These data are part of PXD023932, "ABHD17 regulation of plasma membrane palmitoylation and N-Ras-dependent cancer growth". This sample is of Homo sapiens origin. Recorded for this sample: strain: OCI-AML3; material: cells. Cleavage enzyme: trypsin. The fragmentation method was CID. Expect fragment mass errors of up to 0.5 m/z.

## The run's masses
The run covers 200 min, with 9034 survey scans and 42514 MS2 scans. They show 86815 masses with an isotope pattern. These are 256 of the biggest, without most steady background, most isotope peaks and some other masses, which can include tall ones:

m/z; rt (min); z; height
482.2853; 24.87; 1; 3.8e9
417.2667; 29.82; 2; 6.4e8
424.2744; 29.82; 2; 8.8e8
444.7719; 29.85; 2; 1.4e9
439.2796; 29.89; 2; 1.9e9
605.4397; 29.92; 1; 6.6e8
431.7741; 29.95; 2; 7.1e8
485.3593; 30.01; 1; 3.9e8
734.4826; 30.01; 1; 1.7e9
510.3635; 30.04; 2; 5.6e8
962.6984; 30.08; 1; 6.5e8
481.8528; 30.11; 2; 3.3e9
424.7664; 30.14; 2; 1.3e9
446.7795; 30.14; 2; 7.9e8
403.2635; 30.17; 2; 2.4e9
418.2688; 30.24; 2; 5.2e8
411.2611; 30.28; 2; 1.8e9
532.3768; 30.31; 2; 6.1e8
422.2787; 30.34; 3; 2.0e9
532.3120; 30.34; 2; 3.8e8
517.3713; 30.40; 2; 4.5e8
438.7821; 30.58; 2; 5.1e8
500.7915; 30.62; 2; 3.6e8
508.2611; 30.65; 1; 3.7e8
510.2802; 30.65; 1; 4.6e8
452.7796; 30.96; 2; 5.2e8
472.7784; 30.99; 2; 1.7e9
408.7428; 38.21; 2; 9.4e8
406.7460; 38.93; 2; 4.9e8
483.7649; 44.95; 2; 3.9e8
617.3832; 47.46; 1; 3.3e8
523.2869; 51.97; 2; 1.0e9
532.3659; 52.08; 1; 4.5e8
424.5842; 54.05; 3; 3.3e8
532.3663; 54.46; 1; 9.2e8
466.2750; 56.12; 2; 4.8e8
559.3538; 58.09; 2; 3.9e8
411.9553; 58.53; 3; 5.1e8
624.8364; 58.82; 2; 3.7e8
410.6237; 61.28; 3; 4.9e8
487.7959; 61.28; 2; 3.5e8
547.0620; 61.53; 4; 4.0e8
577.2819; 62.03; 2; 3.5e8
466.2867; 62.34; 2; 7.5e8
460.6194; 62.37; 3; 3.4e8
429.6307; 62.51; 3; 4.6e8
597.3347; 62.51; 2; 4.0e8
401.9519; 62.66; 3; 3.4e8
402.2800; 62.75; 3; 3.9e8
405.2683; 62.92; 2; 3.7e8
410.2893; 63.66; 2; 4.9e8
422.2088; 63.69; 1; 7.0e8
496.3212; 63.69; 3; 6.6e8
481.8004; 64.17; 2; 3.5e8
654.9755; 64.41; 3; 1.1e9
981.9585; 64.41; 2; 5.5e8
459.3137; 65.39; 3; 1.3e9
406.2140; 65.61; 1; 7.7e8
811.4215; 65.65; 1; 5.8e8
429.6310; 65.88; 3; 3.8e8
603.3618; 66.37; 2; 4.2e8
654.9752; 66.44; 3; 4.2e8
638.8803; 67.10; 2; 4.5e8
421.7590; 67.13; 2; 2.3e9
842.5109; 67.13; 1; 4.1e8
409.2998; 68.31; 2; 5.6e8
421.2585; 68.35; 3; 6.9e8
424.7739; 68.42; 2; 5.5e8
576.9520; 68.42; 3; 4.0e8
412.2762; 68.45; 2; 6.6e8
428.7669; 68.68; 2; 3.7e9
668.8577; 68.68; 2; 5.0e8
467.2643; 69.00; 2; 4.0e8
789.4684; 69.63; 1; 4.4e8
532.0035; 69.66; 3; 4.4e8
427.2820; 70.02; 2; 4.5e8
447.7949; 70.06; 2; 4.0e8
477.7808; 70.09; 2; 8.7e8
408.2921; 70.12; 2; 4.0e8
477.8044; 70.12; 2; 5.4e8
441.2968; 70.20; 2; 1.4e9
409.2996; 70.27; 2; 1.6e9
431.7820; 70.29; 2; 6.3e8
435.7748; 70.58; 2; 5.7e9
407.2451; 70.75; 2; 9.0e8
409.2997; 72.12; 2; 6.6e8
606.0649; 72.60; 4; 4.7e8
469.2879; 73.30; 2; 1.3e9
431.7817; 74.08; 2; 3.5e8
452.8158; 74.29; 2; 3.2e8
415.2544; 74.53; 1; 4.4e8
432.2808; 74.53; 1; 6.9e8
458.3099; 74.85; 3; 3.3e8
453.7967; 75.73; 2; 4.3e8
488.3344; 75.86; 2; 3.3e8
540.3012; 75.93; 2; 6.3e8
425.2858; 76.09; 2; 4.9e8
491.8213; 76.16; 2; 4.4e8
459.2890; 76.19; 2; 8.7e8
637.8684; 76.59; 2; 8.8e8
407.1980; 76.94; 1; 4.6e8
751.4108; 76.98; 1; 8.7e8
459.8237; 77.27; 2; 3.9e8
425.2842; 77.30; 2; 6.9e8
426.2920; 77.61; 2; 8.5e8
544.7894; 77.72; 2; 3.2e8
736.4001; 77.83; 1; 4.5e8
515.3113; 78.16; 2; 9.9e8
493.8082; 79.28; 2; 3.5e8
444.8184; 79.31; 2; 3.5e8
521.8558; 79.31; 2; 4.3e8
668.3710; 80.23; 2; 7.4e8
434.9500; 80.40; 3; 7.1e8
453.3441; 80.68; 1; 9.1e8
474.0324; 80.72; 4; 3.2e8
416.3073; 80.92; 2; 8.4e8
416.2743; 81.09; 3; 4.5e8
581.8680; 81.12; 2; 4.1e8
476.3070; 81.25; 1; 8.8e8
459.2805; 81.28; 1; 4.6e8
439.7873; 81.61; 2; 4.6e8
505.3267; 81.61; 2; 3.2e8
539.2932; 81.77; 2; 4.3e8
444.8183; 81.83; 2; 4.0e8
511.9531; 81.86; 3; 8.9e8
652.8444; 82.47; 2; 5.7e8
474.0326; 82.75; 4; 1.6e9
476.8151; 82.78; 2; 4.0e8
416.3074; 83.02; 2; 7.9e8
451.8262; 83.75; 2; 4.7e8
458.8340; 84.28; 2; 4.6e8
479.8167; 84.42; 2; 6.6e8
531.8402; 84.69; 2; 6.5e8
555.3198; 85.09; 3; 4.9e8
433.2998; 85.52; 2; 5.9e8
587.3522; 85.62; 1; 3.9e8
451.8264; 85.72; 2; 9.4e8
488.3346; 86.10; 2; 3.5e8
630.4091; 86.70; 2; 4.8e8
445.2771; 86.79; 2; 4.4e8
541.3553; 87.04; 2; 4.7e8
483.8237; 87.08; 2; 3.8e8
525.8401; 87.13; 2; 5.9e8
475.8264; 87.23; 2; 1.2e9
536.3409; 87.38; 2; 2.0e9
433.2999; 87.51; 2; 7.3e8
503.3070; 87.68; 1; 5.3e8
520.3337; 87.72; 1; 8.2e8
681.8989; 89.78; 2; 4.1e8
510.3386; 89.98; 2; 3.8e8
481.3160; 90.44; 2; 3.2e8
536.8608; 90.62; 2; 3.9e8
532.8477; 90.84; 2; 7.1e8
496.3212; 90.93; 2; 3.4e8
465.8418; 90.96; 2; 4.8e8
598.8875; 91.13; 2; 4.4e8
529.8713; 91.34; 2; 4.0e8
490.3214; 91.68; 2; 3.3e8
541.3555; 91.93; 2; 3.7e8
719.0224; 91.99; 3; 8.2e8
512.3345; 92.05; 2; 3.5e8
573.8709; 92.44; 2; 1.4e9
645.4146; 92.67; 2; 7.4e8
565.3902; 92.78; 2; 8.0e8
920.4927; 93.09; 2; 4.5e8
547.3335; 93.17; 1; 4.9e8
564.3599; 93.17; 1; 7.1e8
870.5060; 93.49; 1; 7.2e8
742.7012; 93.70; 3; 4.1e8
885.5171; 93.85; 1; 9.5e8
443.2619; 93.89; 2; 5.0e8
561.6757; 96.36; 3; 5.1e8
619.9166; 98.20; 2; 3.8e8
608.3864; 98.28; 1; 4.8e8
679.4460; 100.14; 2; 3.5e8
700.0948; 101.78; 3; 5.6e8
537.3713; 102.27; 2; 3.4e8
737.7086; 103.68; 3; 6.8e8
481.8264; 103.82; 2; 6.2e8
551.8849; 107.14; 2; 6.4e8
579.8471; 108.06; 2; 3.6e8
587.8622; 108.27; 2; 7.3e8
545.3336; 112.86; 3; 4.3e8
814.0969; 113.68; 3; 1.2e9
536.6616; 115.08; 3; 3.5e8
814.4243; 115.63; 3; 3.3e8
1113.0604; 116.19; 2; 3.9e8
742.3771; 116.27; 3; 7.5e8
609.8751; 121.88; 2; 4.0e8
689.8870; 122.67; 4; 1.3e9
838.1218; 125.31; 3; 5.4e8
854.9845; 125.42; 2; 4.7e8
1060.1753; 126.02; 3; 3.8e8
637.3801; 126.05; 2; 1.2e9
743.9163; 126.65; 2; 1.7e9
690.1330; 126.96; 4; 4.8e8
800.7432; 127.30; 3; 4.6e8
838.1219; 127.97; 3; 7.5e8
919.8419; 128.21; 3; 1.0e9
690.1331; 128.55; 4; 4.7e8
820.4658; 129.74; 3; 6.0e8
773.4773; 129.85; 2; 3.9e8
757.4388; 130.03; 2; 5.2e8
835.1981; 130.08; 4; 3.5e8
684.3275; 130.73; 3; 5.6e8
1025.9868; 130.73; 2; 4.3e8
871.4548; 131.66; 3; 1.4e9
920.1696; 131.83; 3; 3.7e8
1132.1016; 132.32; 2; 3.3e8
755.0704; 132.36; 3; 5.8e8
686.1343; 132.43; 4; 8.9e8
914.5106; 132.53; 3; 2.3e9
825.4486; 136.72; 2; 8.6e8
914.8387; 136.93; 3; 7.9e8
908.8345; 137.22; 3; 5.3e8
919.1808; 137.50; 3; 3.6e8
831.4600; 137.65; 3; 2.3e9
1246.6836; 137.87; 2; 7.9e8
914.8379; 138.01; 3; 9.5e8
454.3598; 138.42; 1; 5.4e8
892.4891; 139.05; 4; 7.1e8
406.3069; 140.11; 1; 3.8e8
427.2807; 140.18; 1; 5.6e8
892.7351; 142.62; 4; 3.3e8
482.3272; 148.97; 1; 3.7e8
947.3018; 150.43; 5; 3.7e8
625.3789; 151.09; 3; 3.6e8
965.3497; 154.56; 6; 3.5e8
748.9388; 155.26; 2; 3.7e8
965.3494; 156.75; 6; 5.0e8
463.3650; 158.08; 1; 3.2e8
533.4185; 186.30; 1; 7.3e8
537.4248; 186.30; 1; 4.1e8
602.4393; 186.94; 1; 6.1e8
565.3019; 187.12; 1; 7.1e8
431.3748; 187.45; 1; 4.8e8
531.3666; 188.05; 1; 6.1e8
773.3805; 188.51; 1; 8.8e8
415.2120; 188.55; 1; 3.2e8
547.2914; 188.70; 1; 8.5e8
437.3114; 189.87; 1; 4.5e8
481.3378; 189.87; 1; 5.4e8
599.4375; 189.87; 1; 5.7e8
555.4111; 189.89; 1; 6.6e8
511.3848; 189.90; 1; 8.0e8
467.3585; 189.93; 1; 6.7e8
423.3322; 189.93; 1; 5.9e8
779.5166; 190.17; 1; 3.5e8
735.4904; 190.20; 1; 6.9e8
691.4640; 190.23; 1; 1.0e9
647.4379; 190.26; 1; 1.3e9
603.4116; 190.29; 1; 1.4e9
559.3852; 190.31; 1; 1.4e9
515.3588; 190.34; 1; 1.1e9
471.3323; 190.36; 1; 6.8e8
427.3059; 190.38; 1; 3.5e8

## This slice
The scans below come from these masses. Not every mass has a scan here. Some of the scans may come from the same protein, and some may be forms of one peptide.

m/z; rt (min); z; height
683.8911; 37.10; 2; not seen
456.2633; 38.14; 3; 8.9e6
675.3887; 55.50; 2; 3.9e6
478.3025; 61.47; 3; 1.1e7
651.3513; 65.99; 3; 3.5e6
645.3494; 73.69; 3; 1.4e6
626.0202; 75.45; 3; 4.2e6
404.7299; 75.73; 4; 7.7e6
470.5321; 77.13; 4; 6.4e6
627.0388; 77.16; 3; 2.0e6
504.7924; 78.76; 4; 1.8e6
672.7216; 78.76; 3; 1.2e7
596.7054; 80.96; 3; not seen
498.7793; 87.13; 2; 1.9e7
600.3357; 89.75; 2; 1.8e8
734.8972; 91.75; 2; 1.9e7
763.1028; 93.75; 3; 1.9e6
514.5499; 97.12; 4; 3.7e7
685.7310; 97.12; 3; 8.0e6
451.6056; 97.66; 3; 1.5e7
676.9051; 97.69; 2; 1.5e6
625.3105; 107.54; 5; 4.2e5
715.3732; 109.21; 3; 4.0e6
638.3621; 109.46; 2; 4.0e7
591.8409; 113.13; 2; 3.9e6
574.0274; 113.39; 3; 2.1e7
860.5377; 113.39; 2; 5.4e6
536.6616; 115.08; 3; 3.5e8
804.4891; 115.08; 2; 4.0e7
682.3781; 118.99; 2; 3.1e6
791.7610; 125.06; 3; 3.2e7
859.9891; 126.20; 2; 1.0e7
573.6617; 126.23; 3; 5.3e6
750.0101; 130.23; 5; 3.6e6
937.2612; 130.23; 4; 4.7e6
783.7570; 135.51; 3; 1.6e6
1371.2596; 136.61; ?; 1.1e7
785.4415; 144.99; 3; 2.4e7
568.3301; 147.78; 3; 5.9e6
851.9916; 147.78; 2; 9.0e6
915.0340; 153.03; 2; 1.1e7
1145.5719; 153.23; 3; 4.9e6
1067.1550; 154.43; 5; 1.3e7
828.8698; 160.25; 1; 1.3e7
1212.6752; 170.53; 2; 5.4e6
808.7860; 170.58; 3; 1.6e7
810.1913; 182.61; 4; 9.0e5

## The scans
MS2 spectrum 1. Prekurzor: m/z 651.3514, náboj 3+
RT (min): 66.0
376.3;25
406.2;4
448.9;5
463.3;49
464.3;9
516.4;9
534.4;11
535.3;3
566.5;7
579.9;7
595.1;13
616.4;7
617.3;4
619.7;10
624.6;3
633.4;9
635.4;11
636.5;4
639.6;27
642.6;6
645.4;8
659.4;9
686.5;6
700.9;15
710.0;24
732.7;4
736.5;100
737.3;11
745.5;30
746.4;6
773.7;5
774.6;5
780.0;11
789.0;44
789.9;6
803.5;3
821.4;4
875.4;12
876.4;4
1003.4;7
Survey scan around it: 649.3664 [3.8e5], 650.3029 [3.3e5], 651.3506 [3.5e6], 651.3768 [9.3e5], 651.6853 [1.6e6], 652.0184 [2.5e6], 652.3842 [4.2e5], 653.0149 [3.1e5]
Top candidate: (tmt)-QDTTSIQQGETASK(tmt) (99%)
What each peak is: 736.5 b12-H2O++, 463.3 y2, 789.0 b13++, 745.5 b12++, 639.6 y10++, 376.3 y1, 710.0 b11++, 700.9 b11-H2O++, 595.1 b9++, 875.4 b6, 534.4 y3, 780.0 b13-H2O++, 635.4 y4, 464.3 y2 iso1, 516.4 y3-H2O, 659.4 b10++, 645.4 p-H2O+++, 1003.4 b7, 566.5 b8++, 821.4 y6, 636.5 y4 iso1, 876.4 b6 iso1, 803.5 y6-H2O, 535.3 y3 iso1

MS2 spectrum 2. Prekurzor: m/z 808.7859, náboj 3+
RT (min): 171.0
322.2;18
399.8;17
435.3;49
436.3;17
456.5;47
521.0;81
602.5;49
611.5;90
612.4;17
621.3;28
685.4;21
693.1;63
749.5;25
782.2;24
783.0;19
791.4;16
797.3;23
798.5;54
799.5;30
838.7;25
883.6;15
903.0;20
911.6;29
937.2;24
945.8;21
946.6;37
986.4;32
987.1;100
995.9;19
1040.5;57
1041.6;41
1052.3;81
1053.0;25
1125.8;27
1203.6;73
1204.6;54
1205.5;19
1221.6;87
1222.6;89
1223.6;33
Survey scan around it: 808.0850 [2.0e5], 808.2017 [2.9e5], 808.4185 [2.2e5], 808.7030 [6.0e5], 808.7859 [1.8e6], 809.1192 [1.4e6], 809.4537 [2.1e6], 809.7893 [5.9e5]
Top candidate: (tmt)-VPTTGIIEYPFDLQSVIFR (99%)
What each peak is: 611.5 y10++, 1221.6 y10, 1052.3 b17++, 1203.6 b9, 693.1 y11++, 1040.5 b8, 1204.6 b9 iso1, 798.5 b6, 602.5 b9++, 435.3 y3, 1041.6 b8 iso1, 799.5 b6 iso1, 911.6 b7, 621.3 y5, 1125.8 b18++, 838.7 b13++, 749.5 y6, 937.2 b15-H2O++, 782.2 b12++, 945.8 b15++, 685.4 b5, 903.0 b14++, 995.9 b16++, 322.2 y2, 399.8 b6++, 436.3 y3 iso1

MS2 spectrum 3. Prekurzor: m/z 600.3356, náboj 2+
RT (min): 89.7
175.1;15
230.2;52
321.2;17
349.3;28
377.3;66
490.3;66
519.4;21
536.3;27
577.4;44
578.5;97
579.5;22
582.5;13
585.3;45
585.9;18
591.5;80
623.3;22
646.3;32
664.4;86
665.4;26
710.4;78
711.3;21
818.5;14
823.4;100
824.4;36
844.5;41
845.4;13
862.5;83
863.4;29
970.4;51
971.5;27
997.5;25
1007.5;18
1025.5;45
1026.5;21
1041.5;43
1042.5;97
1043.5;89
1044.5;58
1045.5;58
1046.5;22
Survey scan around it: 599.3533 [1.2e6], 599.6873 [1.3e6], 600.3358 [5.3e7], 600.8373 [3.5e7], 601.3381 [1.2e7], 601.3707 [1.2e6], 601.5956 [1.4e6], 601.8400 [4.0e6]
Top candidate: (tmt)-FLSSPTYR (99%)
What each peak is: 823.4 y7, 664.4 b4, 862.5 b6, 591.5 p-H2O++, 710.4 y6, 377.3 b1, 490.3 b2, 1025.5 b7, 577.4 b3, 844.5 b6-H2O, 824.4 y7 iso1, 863.4 b6 iso1, 349.3 a1, 536.3 y4, 665.4 b4 iso1, 623.3 y5, 1026.5 b7 iso1, 519.4 y4-NH3, 711.3 y6 iso1, 321.2 y2-NH3, 175.1 y1, 845.4 b6-H2O iso1

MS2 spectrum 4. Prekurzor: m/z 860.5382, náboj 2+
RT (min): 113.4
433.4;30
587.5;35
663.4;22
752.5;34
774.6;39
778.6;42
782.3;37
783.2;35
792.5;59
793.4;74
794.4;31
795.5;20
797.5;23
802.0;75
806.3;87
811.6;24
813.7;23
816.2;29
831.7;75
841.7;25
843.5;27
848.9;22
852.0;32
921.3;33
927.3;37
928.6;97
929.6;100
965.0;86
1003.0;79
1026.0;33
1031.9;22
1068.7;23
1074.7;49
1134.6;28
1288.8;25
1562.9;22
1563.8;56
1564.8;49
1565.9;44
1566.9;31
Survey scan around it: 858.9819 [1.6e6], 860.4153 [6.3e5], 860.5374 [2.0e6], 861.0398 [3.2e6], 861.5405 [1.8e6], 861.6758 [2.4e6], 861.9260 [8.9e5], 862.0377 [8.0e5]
Top candidate: (tmt)-K(tmt)LIDEMVGK(tmt) (98%)
What each peak is: 928.6 b4, 792.5 y5, 587.5 b1, 433.4 y2, 813.7 b3, 663.4 y4

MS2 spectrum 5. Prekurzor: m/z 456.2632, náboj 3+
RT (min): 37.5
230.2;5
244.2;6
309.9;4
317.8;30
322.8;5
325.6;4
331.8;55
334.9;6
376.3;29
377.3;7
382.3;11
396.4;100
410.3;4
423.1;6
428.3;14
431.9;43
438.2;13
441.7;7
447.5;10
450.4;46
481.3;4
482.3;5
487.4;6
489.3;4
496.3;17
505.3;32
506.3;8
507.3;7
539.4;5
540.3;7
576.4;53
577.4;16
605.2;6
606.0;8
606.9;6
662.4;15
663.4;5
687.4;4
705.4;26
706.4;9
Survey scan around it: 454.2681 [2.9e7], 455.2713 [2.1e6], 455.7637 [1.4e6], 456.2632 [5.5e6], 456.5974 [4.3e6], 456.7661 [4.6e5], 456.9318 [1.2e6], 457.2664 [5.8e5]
Top candidate: (tmt)-PTPHEAEK(tmt) (99%)
What each peak is: 396.4 b5++, 331.8 b4++, 576.4 y3, 450.4 p-H2O+++, 431.9 b6++, 505.3 y2, 376.3 y1, 705.4 y4, 496.3 b7++, 577.4 y3 iso1, 662.4 b4, 428.3 b2, 706.4 y4 iso1, 506.3 y2 iso1, 377.3 y1 iso1, 663.4 b4 iso1, 410.3 b2-H2O, 687.4 y4-H2O

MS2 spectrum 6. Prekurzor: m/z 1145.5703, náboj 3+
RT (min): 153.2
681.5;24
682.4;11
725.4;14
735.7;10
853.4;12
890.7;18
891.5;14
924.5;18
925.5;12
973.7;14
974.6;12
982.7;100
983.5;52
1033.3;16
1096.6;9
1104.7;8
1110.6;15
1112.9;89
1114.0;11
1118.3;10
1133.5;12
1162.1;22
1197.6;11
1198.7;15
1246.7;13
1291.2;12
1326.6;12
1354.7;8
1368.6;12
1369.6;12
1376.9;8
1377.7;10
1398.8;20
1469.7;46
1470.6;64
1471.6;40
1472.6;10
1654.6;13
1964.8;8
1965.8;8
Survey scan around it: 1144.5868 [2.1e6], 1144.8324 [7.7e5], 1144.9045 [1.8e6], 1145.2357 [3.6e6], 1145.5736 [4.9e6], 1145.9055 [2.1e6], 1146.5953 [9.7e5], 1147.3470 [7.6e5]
Top candidate: (tmt)-LQPLPSCEVCATPSPEEVQSWAQSFDK(tmt) (90%)
What each peak is: 982.7 y15++, 681.5 b4, 890.7 y13++, 924.5 y6, 1033.3 y16++, 1110.6 y7, 725.4 y4, 973.7 y15-H2O++, 1368.6 y23-H2O++, 853.4 y5, 925.5 y6 iso1, 1197.6 y8, 682.4 b4 iso1, 1377.7 y23++

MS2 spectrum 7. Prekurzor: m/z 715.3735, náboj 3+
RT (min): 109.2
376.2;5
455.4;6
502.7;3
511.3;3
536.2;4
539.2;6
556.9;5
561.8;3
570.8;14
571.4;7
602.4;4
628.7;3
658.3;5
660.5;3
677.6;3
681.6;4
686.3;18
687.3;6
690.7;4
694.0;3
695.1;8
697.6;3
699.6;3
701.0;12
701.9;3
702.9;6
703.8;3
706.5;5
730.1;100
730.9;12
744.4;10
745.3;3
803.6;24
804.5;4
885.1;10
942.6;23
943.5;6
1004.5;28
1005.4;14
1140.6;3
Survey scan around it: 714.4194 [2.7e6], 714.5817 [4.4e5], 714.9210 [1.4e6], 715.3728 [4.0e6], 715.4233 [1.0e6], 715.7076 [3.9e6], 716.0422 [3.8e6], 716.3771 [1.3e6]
Top candidate: LFDYFPK(tmt)PYPNSEAAR (90%)
What each peak is: 730.1 y11++, 1004.5 y9, 803.6 y12++, 942.6 y14++, 686.3 b5, 570.8 b7++, 1005.4 y9 iso1, 701.0 b9++, 885.1 y13++, 744.4 y7, 539.2 b4, 687.3 b5 iso1, 376.2 b3, 658.3 a5, 502.7 y9++, 1140.6 b7, 745.3 y7 iso1

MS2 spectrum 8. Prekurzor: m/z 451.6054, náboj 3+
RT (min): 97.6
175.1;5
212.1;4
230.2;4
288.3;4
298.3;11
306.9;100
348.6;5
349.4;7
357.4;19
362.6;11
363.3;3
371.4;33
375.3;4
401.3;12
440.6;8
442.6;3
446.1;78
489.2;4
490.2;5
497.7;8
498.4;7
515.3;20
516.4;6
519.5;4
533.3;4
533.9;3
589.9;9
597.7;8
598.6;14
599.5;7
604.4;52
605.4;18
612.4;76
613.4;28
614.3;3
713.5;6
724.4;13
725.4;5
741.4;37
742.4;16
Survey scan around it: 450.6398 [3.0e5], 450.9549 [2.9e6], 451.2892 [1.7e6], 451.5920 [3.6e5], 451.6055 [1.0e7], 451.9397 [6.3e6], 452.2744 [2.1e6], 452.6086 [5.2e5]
Top candidate: (tmt)-LFNHPNILR (99%)
What each peak is: 306.9 y5++, 612.4 y5, 604.4 b3, 741.4 b4, 371.4 b4++, 613.4 y5 iso1, 515.3 y4, 605.4 b3 iso1, 742.4 b4 iso1, 724.4 b4-NH3, 401.3 y3, 589.9 b8++, 516.4 y4 iso1, 725.4 b4-NH3 iso1, 490.2 b2, 175.1 y1, 375.3 y6++, 533.3 b7++, 288.3 y2

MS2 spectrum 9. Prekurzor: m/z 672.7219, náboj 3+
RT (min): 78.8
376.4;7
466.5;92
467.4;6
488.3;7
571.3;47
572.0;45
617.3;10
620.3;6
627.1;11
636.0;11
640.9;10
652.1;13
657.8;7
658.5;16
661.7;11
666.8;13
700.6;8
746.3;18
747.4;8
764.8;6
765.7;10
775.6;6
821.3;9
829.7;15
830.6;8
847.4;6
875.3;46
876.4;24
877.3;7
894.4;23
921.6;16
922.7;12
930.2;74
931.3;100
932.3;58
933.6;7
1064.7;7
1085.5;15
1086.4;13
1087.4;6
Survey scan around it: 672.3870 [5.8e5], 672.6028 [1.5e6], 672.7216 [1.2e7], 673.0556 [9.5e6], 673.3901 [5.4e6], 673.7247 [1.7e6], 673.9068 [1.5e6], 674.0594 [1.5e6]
Top candidate: (tmt)-EEEEEPLPTK(tmt)K(tmt) (99%)
What each peak is: 466.5 y4++, 571.3 y6++, 875.3 b5, 876.4 b5 iso1, 746.3 b4, 1085.5 b7, 829.7 y10++, 666.8 p-H2O+++, 1086.4 b7 iso1, 636.0 y7++, 627.1 y7-H2O++, 617.3 b3, 700.6 y8++, 747.4 b4 iso1, 376.4 y1, 488.3 b2, 764.8 y9++

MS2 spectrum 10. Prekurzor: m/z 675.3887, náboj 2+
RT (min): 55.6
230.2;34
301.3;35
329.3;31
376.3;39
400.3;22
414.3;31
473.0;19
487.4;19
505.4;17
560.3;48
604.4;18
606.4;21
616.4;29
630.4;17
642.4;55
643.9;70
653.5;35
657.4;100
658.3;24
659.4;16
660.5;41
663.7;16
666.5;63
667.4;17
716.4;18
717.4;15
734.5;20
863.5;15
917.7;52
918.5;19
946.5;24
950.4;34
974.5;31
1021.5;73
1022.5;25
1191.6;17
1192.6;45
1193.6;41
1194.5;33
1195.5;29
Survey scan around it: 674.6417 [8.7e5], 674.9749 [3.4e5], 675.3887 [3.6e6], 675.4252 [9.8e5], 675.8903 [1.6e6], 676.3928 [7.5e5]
Top candidate: (tmt)-VASEQTEK(tmt) (99%)
What each peak is: 1021.5 y7, 666.5 p-H2O++, 376.3 y1, 301.3 a1, 950.4 y6, 974.5 b7, 329.3 b1, 616.4 b4, 1022.5 y7 iso1, 946.5 a7, 400.3 b2, 606.4 y3, 734.5 y4, 487.4 b3, 716.4 y4-H2O or a5, 505.4 y2, 863.5 y5

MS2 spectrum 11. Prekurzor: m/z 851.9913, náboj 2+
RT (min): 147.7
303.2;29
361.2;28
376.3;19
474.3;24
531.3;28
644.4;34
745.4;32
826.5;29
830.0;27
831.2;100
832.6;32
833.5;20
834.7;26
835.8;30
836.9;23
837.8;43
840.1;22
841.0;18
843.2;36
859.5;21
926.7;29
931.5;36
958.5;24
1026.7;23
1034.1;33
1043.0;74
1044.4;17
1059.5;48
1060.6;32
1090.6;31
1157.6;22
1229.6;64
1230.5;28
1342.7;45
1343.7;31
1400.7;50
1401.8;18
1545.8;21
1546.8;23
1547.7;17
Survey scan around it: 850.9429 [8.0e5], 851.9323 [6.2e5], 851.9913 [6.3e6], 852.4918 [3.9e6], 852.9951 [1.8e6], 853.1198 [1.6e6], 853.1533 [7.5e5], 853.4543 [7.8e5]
Top candidate: (tmt)-MLGLTVSLIQDAGR (99%)
What each peak is: 1229.6 y12, 1400.7 b11, 1059.5 y10, 1342.7 y13, 843.2 p-H2O++, 931.5 b7, 644.4 b4, 745.4 b5, 1060.6 y10 iso1, 1343.7 y13 iso1, 826.5 b6-H2O, 303.2 y3, 1230.5 y12 iso1, 531.3 b3, 361.2 b1, 474.3 b2, 958.5 y9, 1026.7 b8-H2O, 1157.6 b9, 859.5 y8, 1401.8 b11 iso1

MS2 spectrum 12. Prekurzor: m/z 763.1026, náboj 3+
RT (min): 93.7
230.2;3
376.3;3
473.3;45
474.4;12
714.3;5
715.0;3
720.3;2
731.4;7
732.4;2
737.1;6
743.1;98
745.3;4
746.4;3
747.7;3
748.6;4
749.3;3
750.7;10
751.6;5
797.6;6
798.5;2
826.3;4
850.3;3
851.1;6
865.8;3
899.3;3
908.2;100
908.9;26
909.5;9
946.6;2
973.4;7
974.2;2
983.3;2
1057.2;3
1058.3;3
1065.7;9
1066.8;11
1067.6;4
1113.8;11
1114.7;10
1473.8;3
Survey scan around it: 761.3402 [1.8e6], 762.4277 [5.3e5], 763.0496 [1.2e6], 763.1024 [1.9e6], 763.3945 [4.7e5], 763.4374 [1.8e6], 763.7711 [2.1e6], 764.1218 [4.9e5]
Top candidate: (tmt)-ISQGSSGSYFVK(tmt)DPK(tmt) (90%)
What each peak is: 908.2 b13++, 473.3 y2, 474.4 y2 iso1, 973.4 y14++, 376.3 y1, 865.8 y12++

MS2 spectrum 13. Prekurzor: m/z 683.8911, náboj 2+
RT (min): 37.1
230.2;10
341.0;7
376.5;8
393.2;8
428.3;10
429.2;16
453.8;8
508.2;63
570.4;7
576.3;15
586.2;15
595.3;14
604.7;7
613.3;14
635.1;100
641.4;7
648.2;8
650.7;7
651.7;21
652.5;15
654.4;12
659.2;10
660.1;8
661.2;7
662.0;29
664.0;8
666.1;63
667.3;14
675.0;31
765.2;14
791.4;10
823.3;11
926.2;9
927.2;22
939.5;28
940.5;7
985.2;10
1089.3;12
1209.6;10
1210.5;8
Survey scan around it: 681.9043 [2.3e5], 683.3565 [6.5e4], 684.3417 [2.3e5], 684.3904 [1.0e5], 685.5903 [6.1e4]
Top candidate: (tmt)-PTPHEAEK(tmt) (90%)
What each peak is: 675.0 p-H2O++, 939.5 y6, 576.3 y3, 428.3 b2, 791.4 b5, 940.5 y6 iso1

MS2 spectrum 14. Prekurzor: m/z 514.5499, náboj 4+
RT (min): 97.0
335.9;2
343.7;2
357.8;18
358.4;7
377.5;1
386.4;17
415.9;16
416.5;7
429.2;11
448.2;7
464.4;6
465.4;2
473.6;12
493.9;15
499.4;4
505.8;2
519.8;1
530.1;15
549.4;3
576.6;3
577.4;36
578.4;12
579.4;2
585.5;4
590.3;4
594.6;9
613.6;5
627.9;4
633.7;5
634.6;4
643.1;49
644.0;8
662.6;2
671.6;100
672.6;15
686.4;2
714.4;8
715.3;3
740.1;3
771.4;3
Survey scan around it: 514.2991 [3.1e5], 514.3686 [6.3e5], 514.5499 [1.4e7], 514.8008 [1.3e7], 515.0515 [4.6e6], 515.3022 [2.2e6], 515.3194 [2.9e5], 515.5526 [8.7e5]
Top candidate: (tmt)-SFLHGPELDK(tmt)GQLR (99%)
What each peak is: 671.6 y10++, 643.1 y9++, 577.4 b3, 357.8 b4++, 386.4 b5++, 415.9 y5++, 493.9 y11+++, 530.1 y7++, 473.6 y6++ or y4, 578.4 b3 iso1, 429.2 y9+++, 594.6 y8++, 714.4 b4, 464.4 b2, 613.6 b9++, 499.4 b7++, 715.3 b4 iso1, 740.1 y11++, 771.4 b5, 549.4 a3, 465.4 b2 iso1

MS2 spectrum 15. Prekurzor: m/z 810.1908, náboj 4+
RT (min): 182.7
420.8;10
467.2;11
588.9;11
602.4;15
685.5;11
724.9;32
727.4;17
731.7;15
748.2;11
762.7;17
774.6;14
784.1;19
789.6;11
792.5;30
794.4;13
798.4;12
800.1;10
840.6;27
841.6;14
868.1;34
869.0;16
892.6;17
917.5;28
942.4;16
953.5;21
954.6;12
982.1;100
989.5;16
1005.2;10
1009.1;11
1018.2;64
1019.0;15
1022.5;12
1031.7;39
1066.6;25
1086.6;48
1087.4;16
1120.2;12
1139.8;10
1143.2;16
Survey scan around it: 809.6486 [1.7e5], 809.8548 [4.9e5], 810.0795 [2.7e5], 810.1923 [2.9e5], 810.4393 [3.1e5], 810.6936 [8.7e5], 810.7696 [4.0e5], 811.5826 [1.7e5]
Top candidate: (tmt)-ITSPVLIIHGTEDEVIDFSHGLALFER (90%)
What each peak is: 1018.2 y18++, 1086.6 y19++, 1031.7 b17++, 868.1 b14++, 724.9 y19+++, 917.5 b15++, 840.6 b6, 1066.6 b8, 953.5 b7, 727.4 b5, 942.4 y8, 989.5 y17++, 1143.2 y20++, 602.4 b9++, 841.6 b6 iso1, 954.6 b7 iso1, 588.9 y10++, 748.2 y6, 1139.8 b19-H2O++

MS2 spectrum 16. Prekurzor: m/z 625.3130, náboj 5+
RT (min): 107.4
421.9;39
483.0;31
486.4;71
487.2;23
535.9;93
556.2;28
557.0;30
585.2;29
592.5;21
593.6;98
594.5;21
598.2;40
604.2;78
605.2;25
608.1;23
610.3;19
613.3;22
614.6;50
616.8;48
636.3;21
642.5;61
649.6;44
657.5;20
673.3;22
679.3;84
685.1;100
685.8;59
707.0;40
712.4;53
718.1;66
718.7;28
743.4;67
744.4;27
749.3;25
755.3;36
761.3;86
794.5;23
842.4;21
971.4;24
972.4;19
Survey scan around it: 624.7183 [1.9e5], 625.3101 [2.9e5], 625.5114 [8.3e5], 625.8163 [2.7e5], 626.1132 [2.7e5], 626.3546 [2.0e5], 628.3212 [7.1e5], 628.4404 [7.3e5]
Top candidate: (tmt)-ELAAEVEVQDGPNEDGEM(ox)FMRPGK(tmt) (65%); (tmt)-ELAAEVEVQDGPNEDGEMFM(ox)RPGK(tmt) (30%)
The fragments leave the site open.
What each peak is (best match): 685.1 y16+++, 761.3 y18+++, 604.2 y14+++, 743.4 b5, 718.1 y17+++, 642.5 y15+++, 614.6 b4, 649.6 y9++, 483.0 y6++, 585.2 y13+++, 556.2 y7++, 744.4 b5 iso1, 971.4 b7, 842.4 b6, 657.5 b10++

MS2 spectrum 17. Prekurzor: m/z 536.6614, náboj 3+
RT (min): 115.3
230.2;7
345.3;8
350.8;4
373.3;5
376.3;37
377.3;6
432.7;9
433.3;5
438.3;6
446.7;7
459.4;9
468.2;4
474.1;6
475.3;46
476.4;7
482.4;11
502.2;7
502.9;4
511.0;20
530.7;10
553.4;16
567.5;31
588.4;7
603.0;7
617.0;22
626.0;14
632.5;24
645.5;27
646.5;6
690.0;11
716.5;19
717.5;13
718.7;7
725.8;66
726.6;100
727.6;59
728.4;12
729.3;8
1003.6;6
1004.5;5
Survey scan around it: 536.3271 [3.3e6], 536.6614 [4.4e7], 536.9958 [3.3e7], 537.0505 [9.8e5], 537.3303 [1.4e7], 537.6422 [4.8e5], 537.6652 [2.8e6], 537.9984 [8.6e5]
Top candidate: (tmt)-DRPFFAGLVK(tmt) (99%)
What each peak is: 475.3 y2, 376.3 y1, 567.5 b8++, 645.5 y4, 632.5 y9++, 617.0 b9++, 511.0 b7++, 716.5 y5, 482.4 b6++, 530.7 p-H2O+++, 432.7 y6++, 345.3 b1, 476.4 y2 iso1, 446.7 b5++, 588.4 y3, 1003.6 b7-NH3, 646.5 y4 iso1, 377.3 y1 iso1, 373.3 b4++, 1004.5 b7-NH3 iso1

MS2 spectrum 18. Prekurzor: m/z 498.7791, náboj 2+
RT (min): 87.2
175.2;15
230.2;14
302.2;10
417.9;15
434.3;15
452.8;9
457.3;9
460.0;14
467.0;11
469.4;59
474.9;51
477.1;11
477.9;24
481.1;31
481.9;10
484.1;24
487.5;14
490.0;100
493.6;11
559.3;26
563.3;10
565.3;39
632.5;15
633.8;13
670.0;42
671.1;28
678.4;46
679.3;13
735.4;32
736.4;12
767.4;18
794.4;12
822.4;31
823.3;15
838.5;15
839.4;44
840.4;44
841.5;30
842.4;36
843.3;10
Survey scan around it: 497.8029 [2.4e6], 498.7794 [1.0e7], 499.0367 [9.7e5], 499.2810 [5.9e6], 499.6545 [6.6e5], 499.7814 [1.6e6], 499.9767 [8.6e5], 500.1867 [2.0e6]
Top candidate: (tmt)-GFMLGSR (98%)
What each peak is: 490.0 p-H2O++, 678.4 b4, 565.3 b3, 735.4 b5, 822.4 b6, 434.3 b2, 175.2 y1, 823.3 b6 iso1, 679.3 b4 iso1, 736.4 b5 iso1, 794.4 a6, 302.2 y3-NH3, 563.3 y5

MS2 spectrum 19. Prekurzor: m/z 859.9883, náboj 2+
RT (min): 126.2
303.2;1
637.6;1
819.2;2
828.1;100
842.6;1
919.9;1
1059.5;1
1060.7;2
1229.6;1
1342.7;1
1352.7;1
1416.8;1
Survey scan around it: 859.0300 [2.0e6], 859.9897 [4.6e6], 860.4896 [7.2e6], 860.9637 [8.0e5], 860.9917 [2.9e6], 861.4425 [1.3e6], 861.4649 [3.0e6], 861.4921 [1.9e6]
Against scan 11, this peptide measures about 15.99 Da heavier. Shared peaks include scan 11's y3, y12 and y13. Shifted by that mass: scan 11's b11 to 1416.8.
Top candidate: (tmt)-M(ox)LGLTVSLIQDAGR (90%)
What each peak is: 1060.7 b8, 1416.8 b11, 303.2 y3, 1229.6 y12, 1342.7 y13

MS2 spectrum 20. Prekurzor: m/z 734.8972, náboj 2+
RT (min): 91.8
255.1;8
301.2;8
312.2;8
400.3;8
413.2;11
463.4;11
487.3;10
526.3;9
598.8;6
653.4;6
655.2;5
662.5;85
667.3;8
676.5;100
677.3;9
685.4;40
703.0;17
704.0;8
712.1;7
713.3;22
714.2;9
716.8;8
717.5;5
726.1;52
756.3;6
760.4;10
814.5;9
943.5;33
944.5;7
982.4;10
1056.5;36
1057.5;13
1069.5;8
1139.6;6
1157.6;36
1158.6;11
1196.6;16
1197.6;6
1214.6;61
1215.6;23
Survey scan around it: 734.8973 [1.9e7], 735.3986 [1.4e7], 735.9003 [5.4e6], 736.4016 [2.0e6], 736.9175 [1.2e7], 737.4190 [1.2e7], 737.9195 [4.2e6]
Top candidate: (tmt)-AVSPETELTGHV (99%)
What each peak is: 676.5 b11++, 1214.6 b10, 726.1 p-H2O++, 685.4 a5, 1157.6 b9, 1056.5 b8, 943.5 b7, 1215.6 b10 iso1, 713.3 b5, 1196.6 b10-H2O, 1057.5 b8 iso1, 1158.6 b9 iso1, 413.2 y4, 487.3 b3, 982.4 y9, 526.3 y5, 814.5 b6, 714.2 b5 iso1, 312.2 y3, 400.3 b2, 255.1 y2, 301.2 b1, 667.3 b11-H2O++, 1069.5 y10, 944.5 b7 iso1, 756.3 y7, 1139.6 b9-H2O, 1197.6 b10-H2O iso1, 655.2 y6

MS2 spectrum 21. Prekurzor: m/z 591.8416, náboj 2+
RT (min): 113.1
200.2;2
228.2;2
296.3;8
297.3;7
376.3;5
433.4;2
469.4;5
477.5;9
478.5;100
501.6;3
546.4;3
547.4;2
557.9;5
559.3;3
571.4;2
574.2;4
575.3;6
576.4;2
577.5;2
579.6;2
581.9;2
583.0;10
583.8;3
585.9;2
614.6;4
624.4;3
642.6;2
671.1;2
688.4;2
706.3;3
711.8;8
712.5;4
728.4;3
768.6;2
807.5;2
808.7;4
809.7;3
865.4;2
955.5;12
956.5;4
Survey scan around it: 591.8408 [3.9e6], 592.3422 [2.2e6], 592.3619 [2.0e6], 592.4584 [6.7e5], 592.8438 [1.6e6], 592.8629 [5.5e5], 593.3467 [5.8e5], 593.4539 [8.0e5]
Top candidate: NLPFSFTK(tmt) (98%)
What each peak is: 478.5 y6++, 955.5 y6, 583.0 p-H2O++, 477.5 y2, 711.8 y4, 376.3 y1, 956.5 y6 iso1, 706.3 b6, 559.3 b5, 624.4 y3, 807.5 b7, 228.2 b2, 688.4 b6-H2O

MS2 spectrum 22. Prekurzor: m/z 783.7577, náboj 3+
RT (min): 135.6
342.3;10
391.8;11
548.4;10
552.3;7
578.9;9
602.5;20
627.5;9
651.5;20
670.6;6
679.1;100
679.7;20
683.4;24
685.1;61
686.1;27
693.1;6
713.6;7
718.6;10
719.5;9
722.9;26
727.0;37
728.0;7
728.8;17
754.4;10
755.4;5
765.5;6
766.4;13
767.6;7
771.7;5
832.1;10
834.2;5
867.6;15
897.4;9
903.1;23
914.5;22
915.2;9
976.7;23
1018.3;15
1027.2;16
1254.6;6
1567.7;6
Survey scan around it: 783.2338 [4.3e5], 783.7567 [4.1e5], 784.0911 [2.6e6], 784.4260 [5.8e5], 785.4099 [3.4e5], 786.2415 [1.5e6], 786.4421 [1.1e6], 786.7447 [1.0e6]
Top candidate: (tmt)-GAGHMVPTDK(tmt)PLAAFTMF (99%)
What each peak is: 679.1 b16-H2O+++, 685.1 b16+++ or y10++, 727.0 b10++, 683.4 b5, 976.7 b15++, 903.1 b14++, 602.5 b14+++, 651.5 b15+++, 728.8 b17+++, 1027.2 b16++, 867.6 b13++, 1018.3 b16-H2O++, 766.4 b11-H2O++, 391.8 b6++, 754.4 a6, 342.3 b5++, 832.1 b12++, 548.4 b9++, 578.9 b13+++, 897.4 y8, 552.3 b4, 765.5 b6-NH3, 1254.6 y9, 1567.7 y12, 834.2 y13++

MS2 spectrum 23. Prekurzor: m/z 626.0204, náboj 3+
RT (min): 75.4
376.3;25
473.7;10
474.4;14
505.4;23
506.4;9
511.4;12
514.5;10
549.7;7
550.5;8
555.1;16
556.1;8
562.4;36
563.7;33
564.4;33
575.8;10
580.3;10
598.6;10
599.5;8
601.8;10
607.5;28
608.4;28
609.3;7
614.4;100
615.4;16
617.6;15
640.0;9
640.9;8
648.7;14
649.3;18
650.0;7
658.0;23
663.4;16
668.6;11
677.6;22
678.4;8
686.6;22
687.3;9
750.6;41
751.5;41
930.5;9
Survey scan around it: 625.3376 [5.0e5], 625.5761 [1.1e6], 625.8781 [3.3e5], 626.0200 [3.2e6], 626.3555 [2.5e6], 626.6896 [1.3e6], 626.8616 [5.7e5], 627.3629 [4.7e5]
Top candidate: DK(tmt)ITENPVSTGEK(tmt) (99%)
What each peak is: 750.6 y5, 562.4 y3, 563.7 b8++, 607.5 b9++, 376.3 y1, 658.0 b10++, 505.4 y2, 677.6 b11-H2O++, 686.6 b11++, 663.4 y4, 555.1 b8-H2O++, 473.7 y7++, 514.5 b7++, 598.6 b9-H2O++, 506.4 y2 iso1, 687.3 b4, 930.5 b6

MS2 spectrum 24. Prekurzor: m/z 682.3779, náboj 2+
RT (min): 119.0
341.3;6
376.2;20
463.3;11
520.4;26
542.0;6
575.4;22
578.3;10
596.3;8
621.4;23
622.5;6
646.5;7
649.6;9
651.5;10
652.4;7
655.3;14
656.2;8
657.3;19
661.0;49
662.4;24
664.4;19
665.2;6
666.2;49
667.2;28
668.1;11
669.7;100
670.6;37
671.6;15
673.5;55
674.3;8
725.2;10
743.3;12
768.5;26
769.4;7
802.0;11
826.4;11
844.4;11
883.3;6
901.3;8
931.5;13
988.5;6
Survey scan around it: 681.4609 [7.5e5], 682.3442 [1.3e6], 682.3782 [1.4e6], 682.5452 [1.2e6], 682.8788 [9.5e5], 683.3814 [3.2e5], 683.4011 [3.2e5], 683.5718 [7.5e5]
Top candidate: TIFAYFTGSK(tmt) (99%)
What each peak is: 673.5 p-H2O++, 768.5 y5, 520.4 y3, 621.4 y4, 575.4 y8++, 376.2 y1, 931.5 y6, 743.3 b6, 844.4 b7, 826.4 b7-H2O, 463.3 y2, 578.3 b5-H2O, 596.3 b5, 901.3 b8, 769.4 y5 iso1, 883.3 b8-H2O, 622.5 y4 iso1, 988.5 b9

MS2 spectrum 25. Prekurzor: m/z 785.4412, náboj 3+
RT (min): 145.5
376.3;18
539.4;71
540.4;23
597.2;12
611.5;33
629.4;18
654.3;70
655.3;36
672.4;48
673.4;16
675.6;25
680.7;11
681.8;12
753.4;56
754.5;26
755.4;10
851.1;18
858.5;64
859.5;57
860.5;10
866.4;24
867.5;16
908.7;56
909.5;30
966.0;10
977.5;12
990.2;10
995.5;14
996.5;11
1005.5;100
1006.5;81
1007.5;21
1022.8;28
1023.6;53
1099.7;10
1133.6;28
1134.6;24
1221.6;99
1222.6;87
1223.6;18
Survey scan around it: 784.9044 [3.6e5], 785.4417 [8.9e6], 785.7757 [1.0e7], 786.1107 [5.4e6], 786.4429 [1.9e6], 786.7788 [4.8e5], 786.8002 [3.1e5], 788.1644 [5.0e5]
Top candidate: EISLWFK(tmt)PEELVDYK(tmt) (99%)
What each peak is: 1221.6 y8, 1222.6 y8 iso1, 539.4 y2, 654.3 y3, 908.7 b13++, 753.4 y4, 655.3 y3 iso1, 611.5 y8++, 1133.6 b7, 754.5 y4 iso1, 866.4 y5, 1134.6 b7 iso1, 540.4 y2 iso1, 629.4 b5, 376.3 y1, 851.1 b12++, 867.5 y5 iso1, 995.5 y6, 977.5 y6-H2O, 996.5 y6 iso1, 680.7 b9++, 990.2 b14++

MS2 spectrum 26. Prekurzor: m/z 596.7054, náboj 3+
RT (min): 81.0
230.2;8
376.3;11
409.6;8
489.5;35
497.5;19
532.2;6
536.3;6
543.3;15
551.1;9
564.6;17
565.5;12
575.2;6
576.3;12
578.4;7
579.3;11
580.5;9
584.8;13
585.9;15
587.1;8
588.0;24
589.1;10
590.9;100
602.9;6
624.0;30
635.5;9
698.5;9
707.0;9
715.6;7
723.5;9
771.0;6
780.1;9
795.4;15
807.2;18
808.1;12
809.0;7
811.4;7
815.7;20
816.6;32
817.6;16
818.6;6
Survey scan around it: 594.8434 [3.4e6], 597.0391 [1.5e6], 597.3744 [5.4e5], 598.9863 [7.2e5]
Top candidate: (tmt)-ENQLK(tmt)MLPK(tmt) (80%)
What each peak is: 590.9 p-H2O+++, 376.3 y1, 707.0 b8++, 715.6 y8++, 536.3 b5++

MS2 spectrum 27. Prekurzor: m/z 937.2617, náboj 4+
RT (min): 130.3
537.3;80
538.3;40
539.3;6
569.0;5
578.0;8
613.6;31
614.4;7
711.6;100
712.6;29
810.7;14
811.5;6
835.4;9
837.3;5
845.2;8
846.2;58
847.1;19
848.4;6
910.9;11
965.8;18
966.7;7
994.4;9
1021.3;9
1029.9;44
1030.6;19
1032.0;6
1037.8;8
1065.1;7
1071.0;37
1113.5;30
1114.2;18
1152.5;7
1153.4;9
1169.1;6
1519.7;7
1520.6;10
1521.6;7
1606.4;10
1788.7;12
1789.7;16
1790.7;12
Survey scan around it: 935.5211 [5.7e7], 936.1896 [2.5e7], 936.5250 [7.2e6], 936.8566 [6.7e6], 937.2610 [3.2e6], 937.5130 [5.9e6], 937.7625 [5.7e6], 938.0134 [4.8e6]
Top candidate: (tmt)-K(tmt)PAAGLSAAPVPTAPAAGAPLM(ox)DFGNDFVPPAPR (90%)
What each peak is: 711.6 b11++, 537.3 y5, 846.2 b14++, 1029.9 b19++, 613.6 b9++, 965.8 b17++, 810.7 b13++, 994.4 b18++ or y9-H2O, 578.0 b8++, 845.2 y15++

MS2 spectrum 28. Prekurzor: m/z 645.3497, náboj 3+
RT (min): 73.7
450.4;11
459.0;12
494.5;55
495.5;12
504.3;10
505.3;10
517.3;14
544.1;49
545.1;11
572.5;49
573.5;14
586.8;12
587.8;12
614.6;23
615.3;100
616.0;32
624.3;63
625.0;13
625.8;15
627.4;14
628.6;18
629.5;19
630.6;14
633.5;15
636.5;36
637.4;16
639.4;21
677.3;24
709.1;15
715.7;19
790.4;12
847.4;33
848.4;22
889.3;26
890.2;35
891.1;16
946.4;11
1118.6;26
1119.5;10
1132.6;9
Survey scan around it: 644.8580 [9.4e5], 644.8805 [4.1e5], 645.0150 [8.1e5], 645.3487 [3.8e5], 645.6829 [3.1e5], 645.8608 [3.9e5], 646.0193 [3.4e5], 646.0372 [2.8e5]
Top candidate: (tmt)-HHPTTLAVGIC(cam)SPASR with an M+1 precursor (99%)
What each peak is: 494.5 b7++, 544.1 b8++, 572.5 b9++, 847.4 y8, 677.3 y6, 848.4 y8 iso1, 639.4 p-H2O+++, 715.7 y14++, 709.1 b11++, 517.3 y5, 459.0 b6++, 790.4 y7, 946.4 y9, 504.3 b2

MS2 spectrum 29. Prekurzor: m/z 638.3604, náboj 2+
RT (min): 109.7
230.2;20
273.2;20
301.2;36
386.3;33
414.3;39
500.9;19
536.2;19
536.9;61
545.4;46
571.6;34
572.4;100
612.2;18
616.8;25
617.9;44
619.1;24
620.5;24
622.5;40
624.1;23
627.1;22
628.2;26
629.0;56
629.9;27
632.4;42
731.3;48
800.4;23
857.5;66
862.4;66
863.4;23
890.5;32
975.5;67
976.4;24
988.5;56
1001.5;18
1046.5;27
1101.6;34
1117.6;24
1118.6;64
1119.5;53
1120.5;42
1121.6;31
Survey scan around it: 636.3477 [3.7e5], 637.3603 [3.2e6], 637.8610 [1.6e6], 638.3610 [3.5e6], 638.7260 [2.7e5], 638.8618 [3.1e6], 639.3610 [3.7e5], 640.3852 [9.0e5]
Top candidate: (tmt)-ALMSPAGMLR (99%)
What each peak is: 975.5 y9, 862.4 y8, 857.5 b7, 988.5 b8, 629.0 p-H2O++, 731.3 y7, 545.4 b3, 632.4 b4, 414.3 b2, 301.2 b1, 1101.6 b9, 386.3 a2, 976.4 y9 iso1, 863.4 y8 iso1, 800.4 b6, 273.2 a1

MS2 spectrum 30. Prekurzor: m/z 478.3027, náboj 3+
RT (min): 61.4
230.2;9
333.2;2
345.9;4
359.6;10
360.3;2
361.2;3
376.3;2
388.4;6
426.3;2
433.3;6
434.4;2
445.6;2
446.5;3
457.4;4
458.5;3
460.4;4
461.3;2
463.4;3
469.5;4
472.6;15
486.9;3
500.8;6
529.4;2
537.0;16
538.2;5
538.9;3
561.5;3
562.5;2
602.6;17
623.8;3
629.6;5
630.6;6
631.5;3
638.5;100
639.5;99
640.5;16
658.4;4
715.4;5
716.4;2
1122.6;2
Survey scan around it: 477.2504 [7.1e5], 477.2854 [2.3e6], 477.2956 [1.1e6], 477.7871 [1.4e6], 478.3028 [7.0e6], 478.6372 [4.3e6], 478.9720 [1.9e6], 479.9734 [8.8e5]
Top candidate: (tmt)-MK(tmt)GPQGK(tmt) (99%)
What each peak is: 537.0 y6++, 472.6 p-H2O+++, 359.6 b2++, 388.4 b3++, 500.8 b5++, 433.3 y2, 715.4 y5, 658.4 y4, 361.2 b1, 561.5 y3, 529.4 b6++, 333.2 a1, 376.3 y1, 716.4 y5 iso1, 434.4 y2 iso1

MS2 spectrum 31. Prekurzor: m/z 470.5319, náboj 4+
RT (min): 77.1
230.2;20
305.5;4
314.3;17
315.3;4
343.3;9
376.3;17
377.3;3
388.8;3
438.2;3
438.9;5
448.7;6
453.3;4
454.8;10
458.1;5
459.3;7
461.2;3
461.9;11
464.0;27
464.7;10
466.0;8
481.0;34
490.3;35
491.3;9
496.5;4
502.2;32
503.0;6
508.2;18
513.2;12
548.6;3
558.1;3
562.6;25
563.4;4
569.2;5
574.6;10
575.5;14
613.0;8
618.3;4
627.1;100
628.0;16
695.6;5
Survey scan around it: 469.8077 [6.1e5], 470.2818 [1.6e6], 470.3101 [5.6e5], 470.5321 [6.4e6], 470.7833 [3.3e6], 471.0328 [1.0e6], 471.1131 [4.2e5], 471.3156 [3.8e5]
Top candidate: (tmt)-IPYK(tmt)YEHNK(tmt) (95%)
What each peak is: 627.1 b6++, 490.3 y2, 481.0 b4++ or y7+++, 502.2 b8+++, 562.6 b5++, 314.3 y3++, 376.3 y1, 575.5 a3, 513.2 y8+++, 491.3 y2 iso1, 343.3 b1, 695.6 b7++, 377.3 y1 iso1

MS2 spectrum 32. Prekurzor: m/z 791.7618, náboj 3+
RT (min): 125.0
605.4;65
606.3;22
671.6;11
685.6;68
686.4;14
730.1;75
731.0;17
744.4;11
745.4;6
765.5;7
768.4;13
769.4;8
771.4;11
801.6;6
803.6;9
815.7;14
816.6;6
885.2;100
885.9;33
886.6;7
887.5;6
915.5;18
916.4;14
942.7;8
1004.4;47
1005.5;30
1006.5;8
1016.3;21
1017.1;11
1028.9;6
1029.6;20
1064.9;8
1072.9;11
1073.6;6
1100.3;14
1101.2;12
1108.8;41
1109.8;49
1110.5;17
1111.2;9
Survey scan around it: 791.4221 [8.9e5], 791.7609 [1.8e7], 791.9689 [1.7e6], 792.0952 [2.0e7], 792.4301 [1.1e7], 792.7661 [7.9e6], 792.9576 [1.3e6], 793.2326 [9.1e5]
Against scan 7, the neutral mass is about 229.16 Da heavier. Shared peaks include scan 7's y7, y9, y11++, y12++, y13++ and y14++. Shifted by that mass, divided by the ion's charge: that scan's b3 to 605.4, b4 to 768.4, b5 to 915.5, b7++ to 685.6, b9++ to 815.7.
Top candidate: (tmt)-LFDYFPK(tmt)PYPNSEAAR (99%)
What each peak is: 885.2 y13++, 730.1 y11++, 685.6 b7++, 605.4 b3, 1004.4 y9, 1005.5 y9 iso1, 606.3 b3 iso1, 1016.3 y15++, 915.5 b5, 815.7 b9++, 1100.3 b15++, 768.4 b4, 744.4 y7, 803.6 y12++, 1064.9 b14++, 942.7 y14++, 769.4 b4 iso1, 745.4 y7 iso1

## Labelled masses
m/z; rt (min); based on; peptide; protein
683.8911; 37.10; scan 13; (tmt)-PTPHEAEK(tmt); RGS19
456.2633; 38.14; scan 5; (tmt)-PTPHEAEK(tmt); RGS19
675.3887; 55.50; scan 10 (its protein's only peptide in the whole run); (tmt)-VASEQTEK(tmt); PLEKHO2 (rests on one peptide)
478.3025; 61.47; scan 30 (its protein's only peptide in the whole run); (tmt)-MK(tmt)GPQGK(tmt); KIAA0930 (rests on one peptide)
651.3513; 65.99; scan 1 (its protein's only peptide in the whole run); (tmt)-QDTTSIQQGETASK(tmt); SLC35A1 (rests on one peptide)
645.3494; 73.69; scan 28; (tmt)-HHPTTLAVGIC(cam)SPASR with an M+1 precursor; CD70
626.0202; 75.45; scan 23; DK(tmt)ITENPVSTGEK(tmt); ICOSLG
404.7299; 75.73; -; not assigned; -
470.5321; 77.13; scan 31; (tmt)-IPYK(tmt)YEHNK(tmt); GNAQ
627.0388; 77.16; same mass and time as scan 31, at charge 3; (tmt)-IPYK(tmt)YEHNK(tmt); GNAQ
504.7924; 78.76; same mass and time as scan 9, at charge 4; (tmt)-EEEEEPLPTK(tmt)K(tmt); ANTXR2
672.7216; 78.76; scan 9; (tmt)-EEEEEPLPTK(tmt)K(tmt); ANTXR2
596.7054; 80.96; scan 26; (tmt)-ENQLK(tmt)MLPK(tmt) (uncertain); ERBIN, if the peptide is right
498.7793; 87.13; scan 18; (tmt)-GFMLGSR; ANTXR2
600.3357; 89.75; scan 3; (tmt)-FLSSPTYR; RGS19
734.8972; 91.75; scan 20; (tmt)-AVSPETELTGHV; ICOSLG
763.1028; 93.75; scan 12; (tmt)-ISQGSSGSYFVK(tmt)DPK(tmt); PI4K2B
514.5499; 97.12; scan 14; (tmt)-SFLHGPELDK(tmt)GQLR; CD70
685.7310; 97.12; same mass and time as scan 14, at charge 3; (tmt)-SFLHGPELDK(tmt)GQLR; CD70
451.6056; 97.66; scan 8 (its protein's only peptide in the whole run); (tmt)-LFNHPNILR; STK16 (rests on one peptide)
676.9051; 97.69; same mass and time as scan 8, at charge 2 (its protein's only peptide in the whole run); (tmt)-LFNHPNILR; STK16 (rests on one peptide)
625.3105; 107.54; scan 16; (tmt)-ELAAEVEVQDGPNEDGEM(ox)FMRPGK(tmt) (site uncertain); CYC1
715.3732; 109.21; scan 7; LFDYFPK(tmt)PYPNSEAAR; CYC1
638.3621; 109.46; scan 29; (tmt)-ALMSPAGMLR; ICOSLG
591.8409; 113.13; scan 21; NLPFSFTK(tmt); ERBIN (or a close relative)
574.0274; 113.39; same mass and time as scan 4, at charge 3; (tmt)-K(tmt)LIDEMVGK(tmt); RP2
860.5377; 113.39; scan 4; (tmt)-K(tmt)LIDEMVGK(tmt); RP2
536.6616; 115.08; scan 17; (tmt)-DRPFFAGLVK(tmt); a variant or close relative of NME2
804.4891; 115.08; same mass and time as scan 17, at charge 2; (tmt)-DRPFFAGLVK(tmt); a variant or close relative of NME2
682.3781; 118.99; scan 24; TIFAYFTGSK(tmt); TXNDC17
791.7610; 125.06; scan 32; (tmt)-LFDYFPK(tmt)PYPNSEAAR; CYC1
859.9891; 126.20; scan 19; (tmt)-M(ox)LGLTVSLIQDAGR; PTRH2
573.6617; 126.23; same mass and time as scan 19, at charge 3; (tmt)-M(ox)LGLTVSLIQDAGR; PTRH2
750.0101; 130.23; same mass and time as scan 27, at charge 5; (tmt)-K(tmt)PAAGLSAAPVPTAPAAGAPLM(ox)DFGNDFVPPAPR; RTN4
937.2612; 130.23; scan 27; (tmt)-K(tmt)PAAGLSAAPVPTAPAAGAPLM(ox)DFGNDFVPPAPR; RTN4
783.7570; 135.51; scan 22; (tmt)-GAGHMVPTDK(tmt)PLAAFTMF; CTSA
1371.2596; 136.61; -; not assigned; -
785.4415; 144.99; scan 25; EISLWFK(tmt)PEELVDYK(tmt); NME2
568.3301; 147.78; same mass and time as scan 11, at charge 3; (tmt)-MLGLTVSLIQDAGR; PTRH2
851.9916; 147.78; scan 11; (tmt)-MLGLTVSLIQDAGR; PTRH2
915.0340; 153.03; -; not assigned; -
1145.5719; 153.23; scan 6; (tmt)-LQPLPSCEVCATPSPEEVQSWAQSFDK(tmt); RGS19
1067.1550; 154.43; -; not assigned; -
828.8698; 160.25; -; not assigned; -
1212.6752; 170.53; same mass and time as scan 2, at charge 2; (tmt)-VPTTGIIEYPFDLQSVIFR; GNAQ
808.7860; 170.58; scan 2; (tmt)-VPTTGIIEYPFDLQSVIFR; GNAQ
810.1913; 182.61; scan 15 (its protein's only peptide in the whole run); (tmt)-ITSPVLIIHGTEDEVIDFSHGLALFER; ABHD17B (rests on one peptide)

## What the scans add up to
- Scans 2 and 31: 2 peptides of Guanine nucleotide-binding protein G(q) subunit alpha (GNAQ, P50148). These scans cover residues 99-107 and 184-202 of its 359 residues.
- Scans 3, 5, 6 and 13: 3 peptides of Regulator of G-protein signaling 19 (RGS19, P49795). These scans cover residues 2-9, 67-93 and 196-203 of its 217 residues.
- Scans 7, 16 and 32: 2 peptides of Cytochrome c1, heme protein, mitochondrial (CYC1, P08574). These scans cover residues 147-186 of its 325 residues.
- Scans 9 and 18: 2 peptides of Anthrax toxin receptor 2 (ANTXR2, P58335). These scans cover residues 243-249 and 362-372 of its 489 residues.
- Scans 14 and 28: 2 peptides of CD70 antigen (CD70, P32970). These scans cover residues 84-97 and 123-138 of its 193 residues.
- Scans 17 and 25: 2 peptides of Nucleoside diphosphate kinase B (NME2, P22392) or of its close relatives.
- Scans 20, 23 and 29: 3 peptides of ICOS ligand (ICOSLG, O75144). These scans cover residues 84-93, 240-252 and 291-302 of its 302 residues.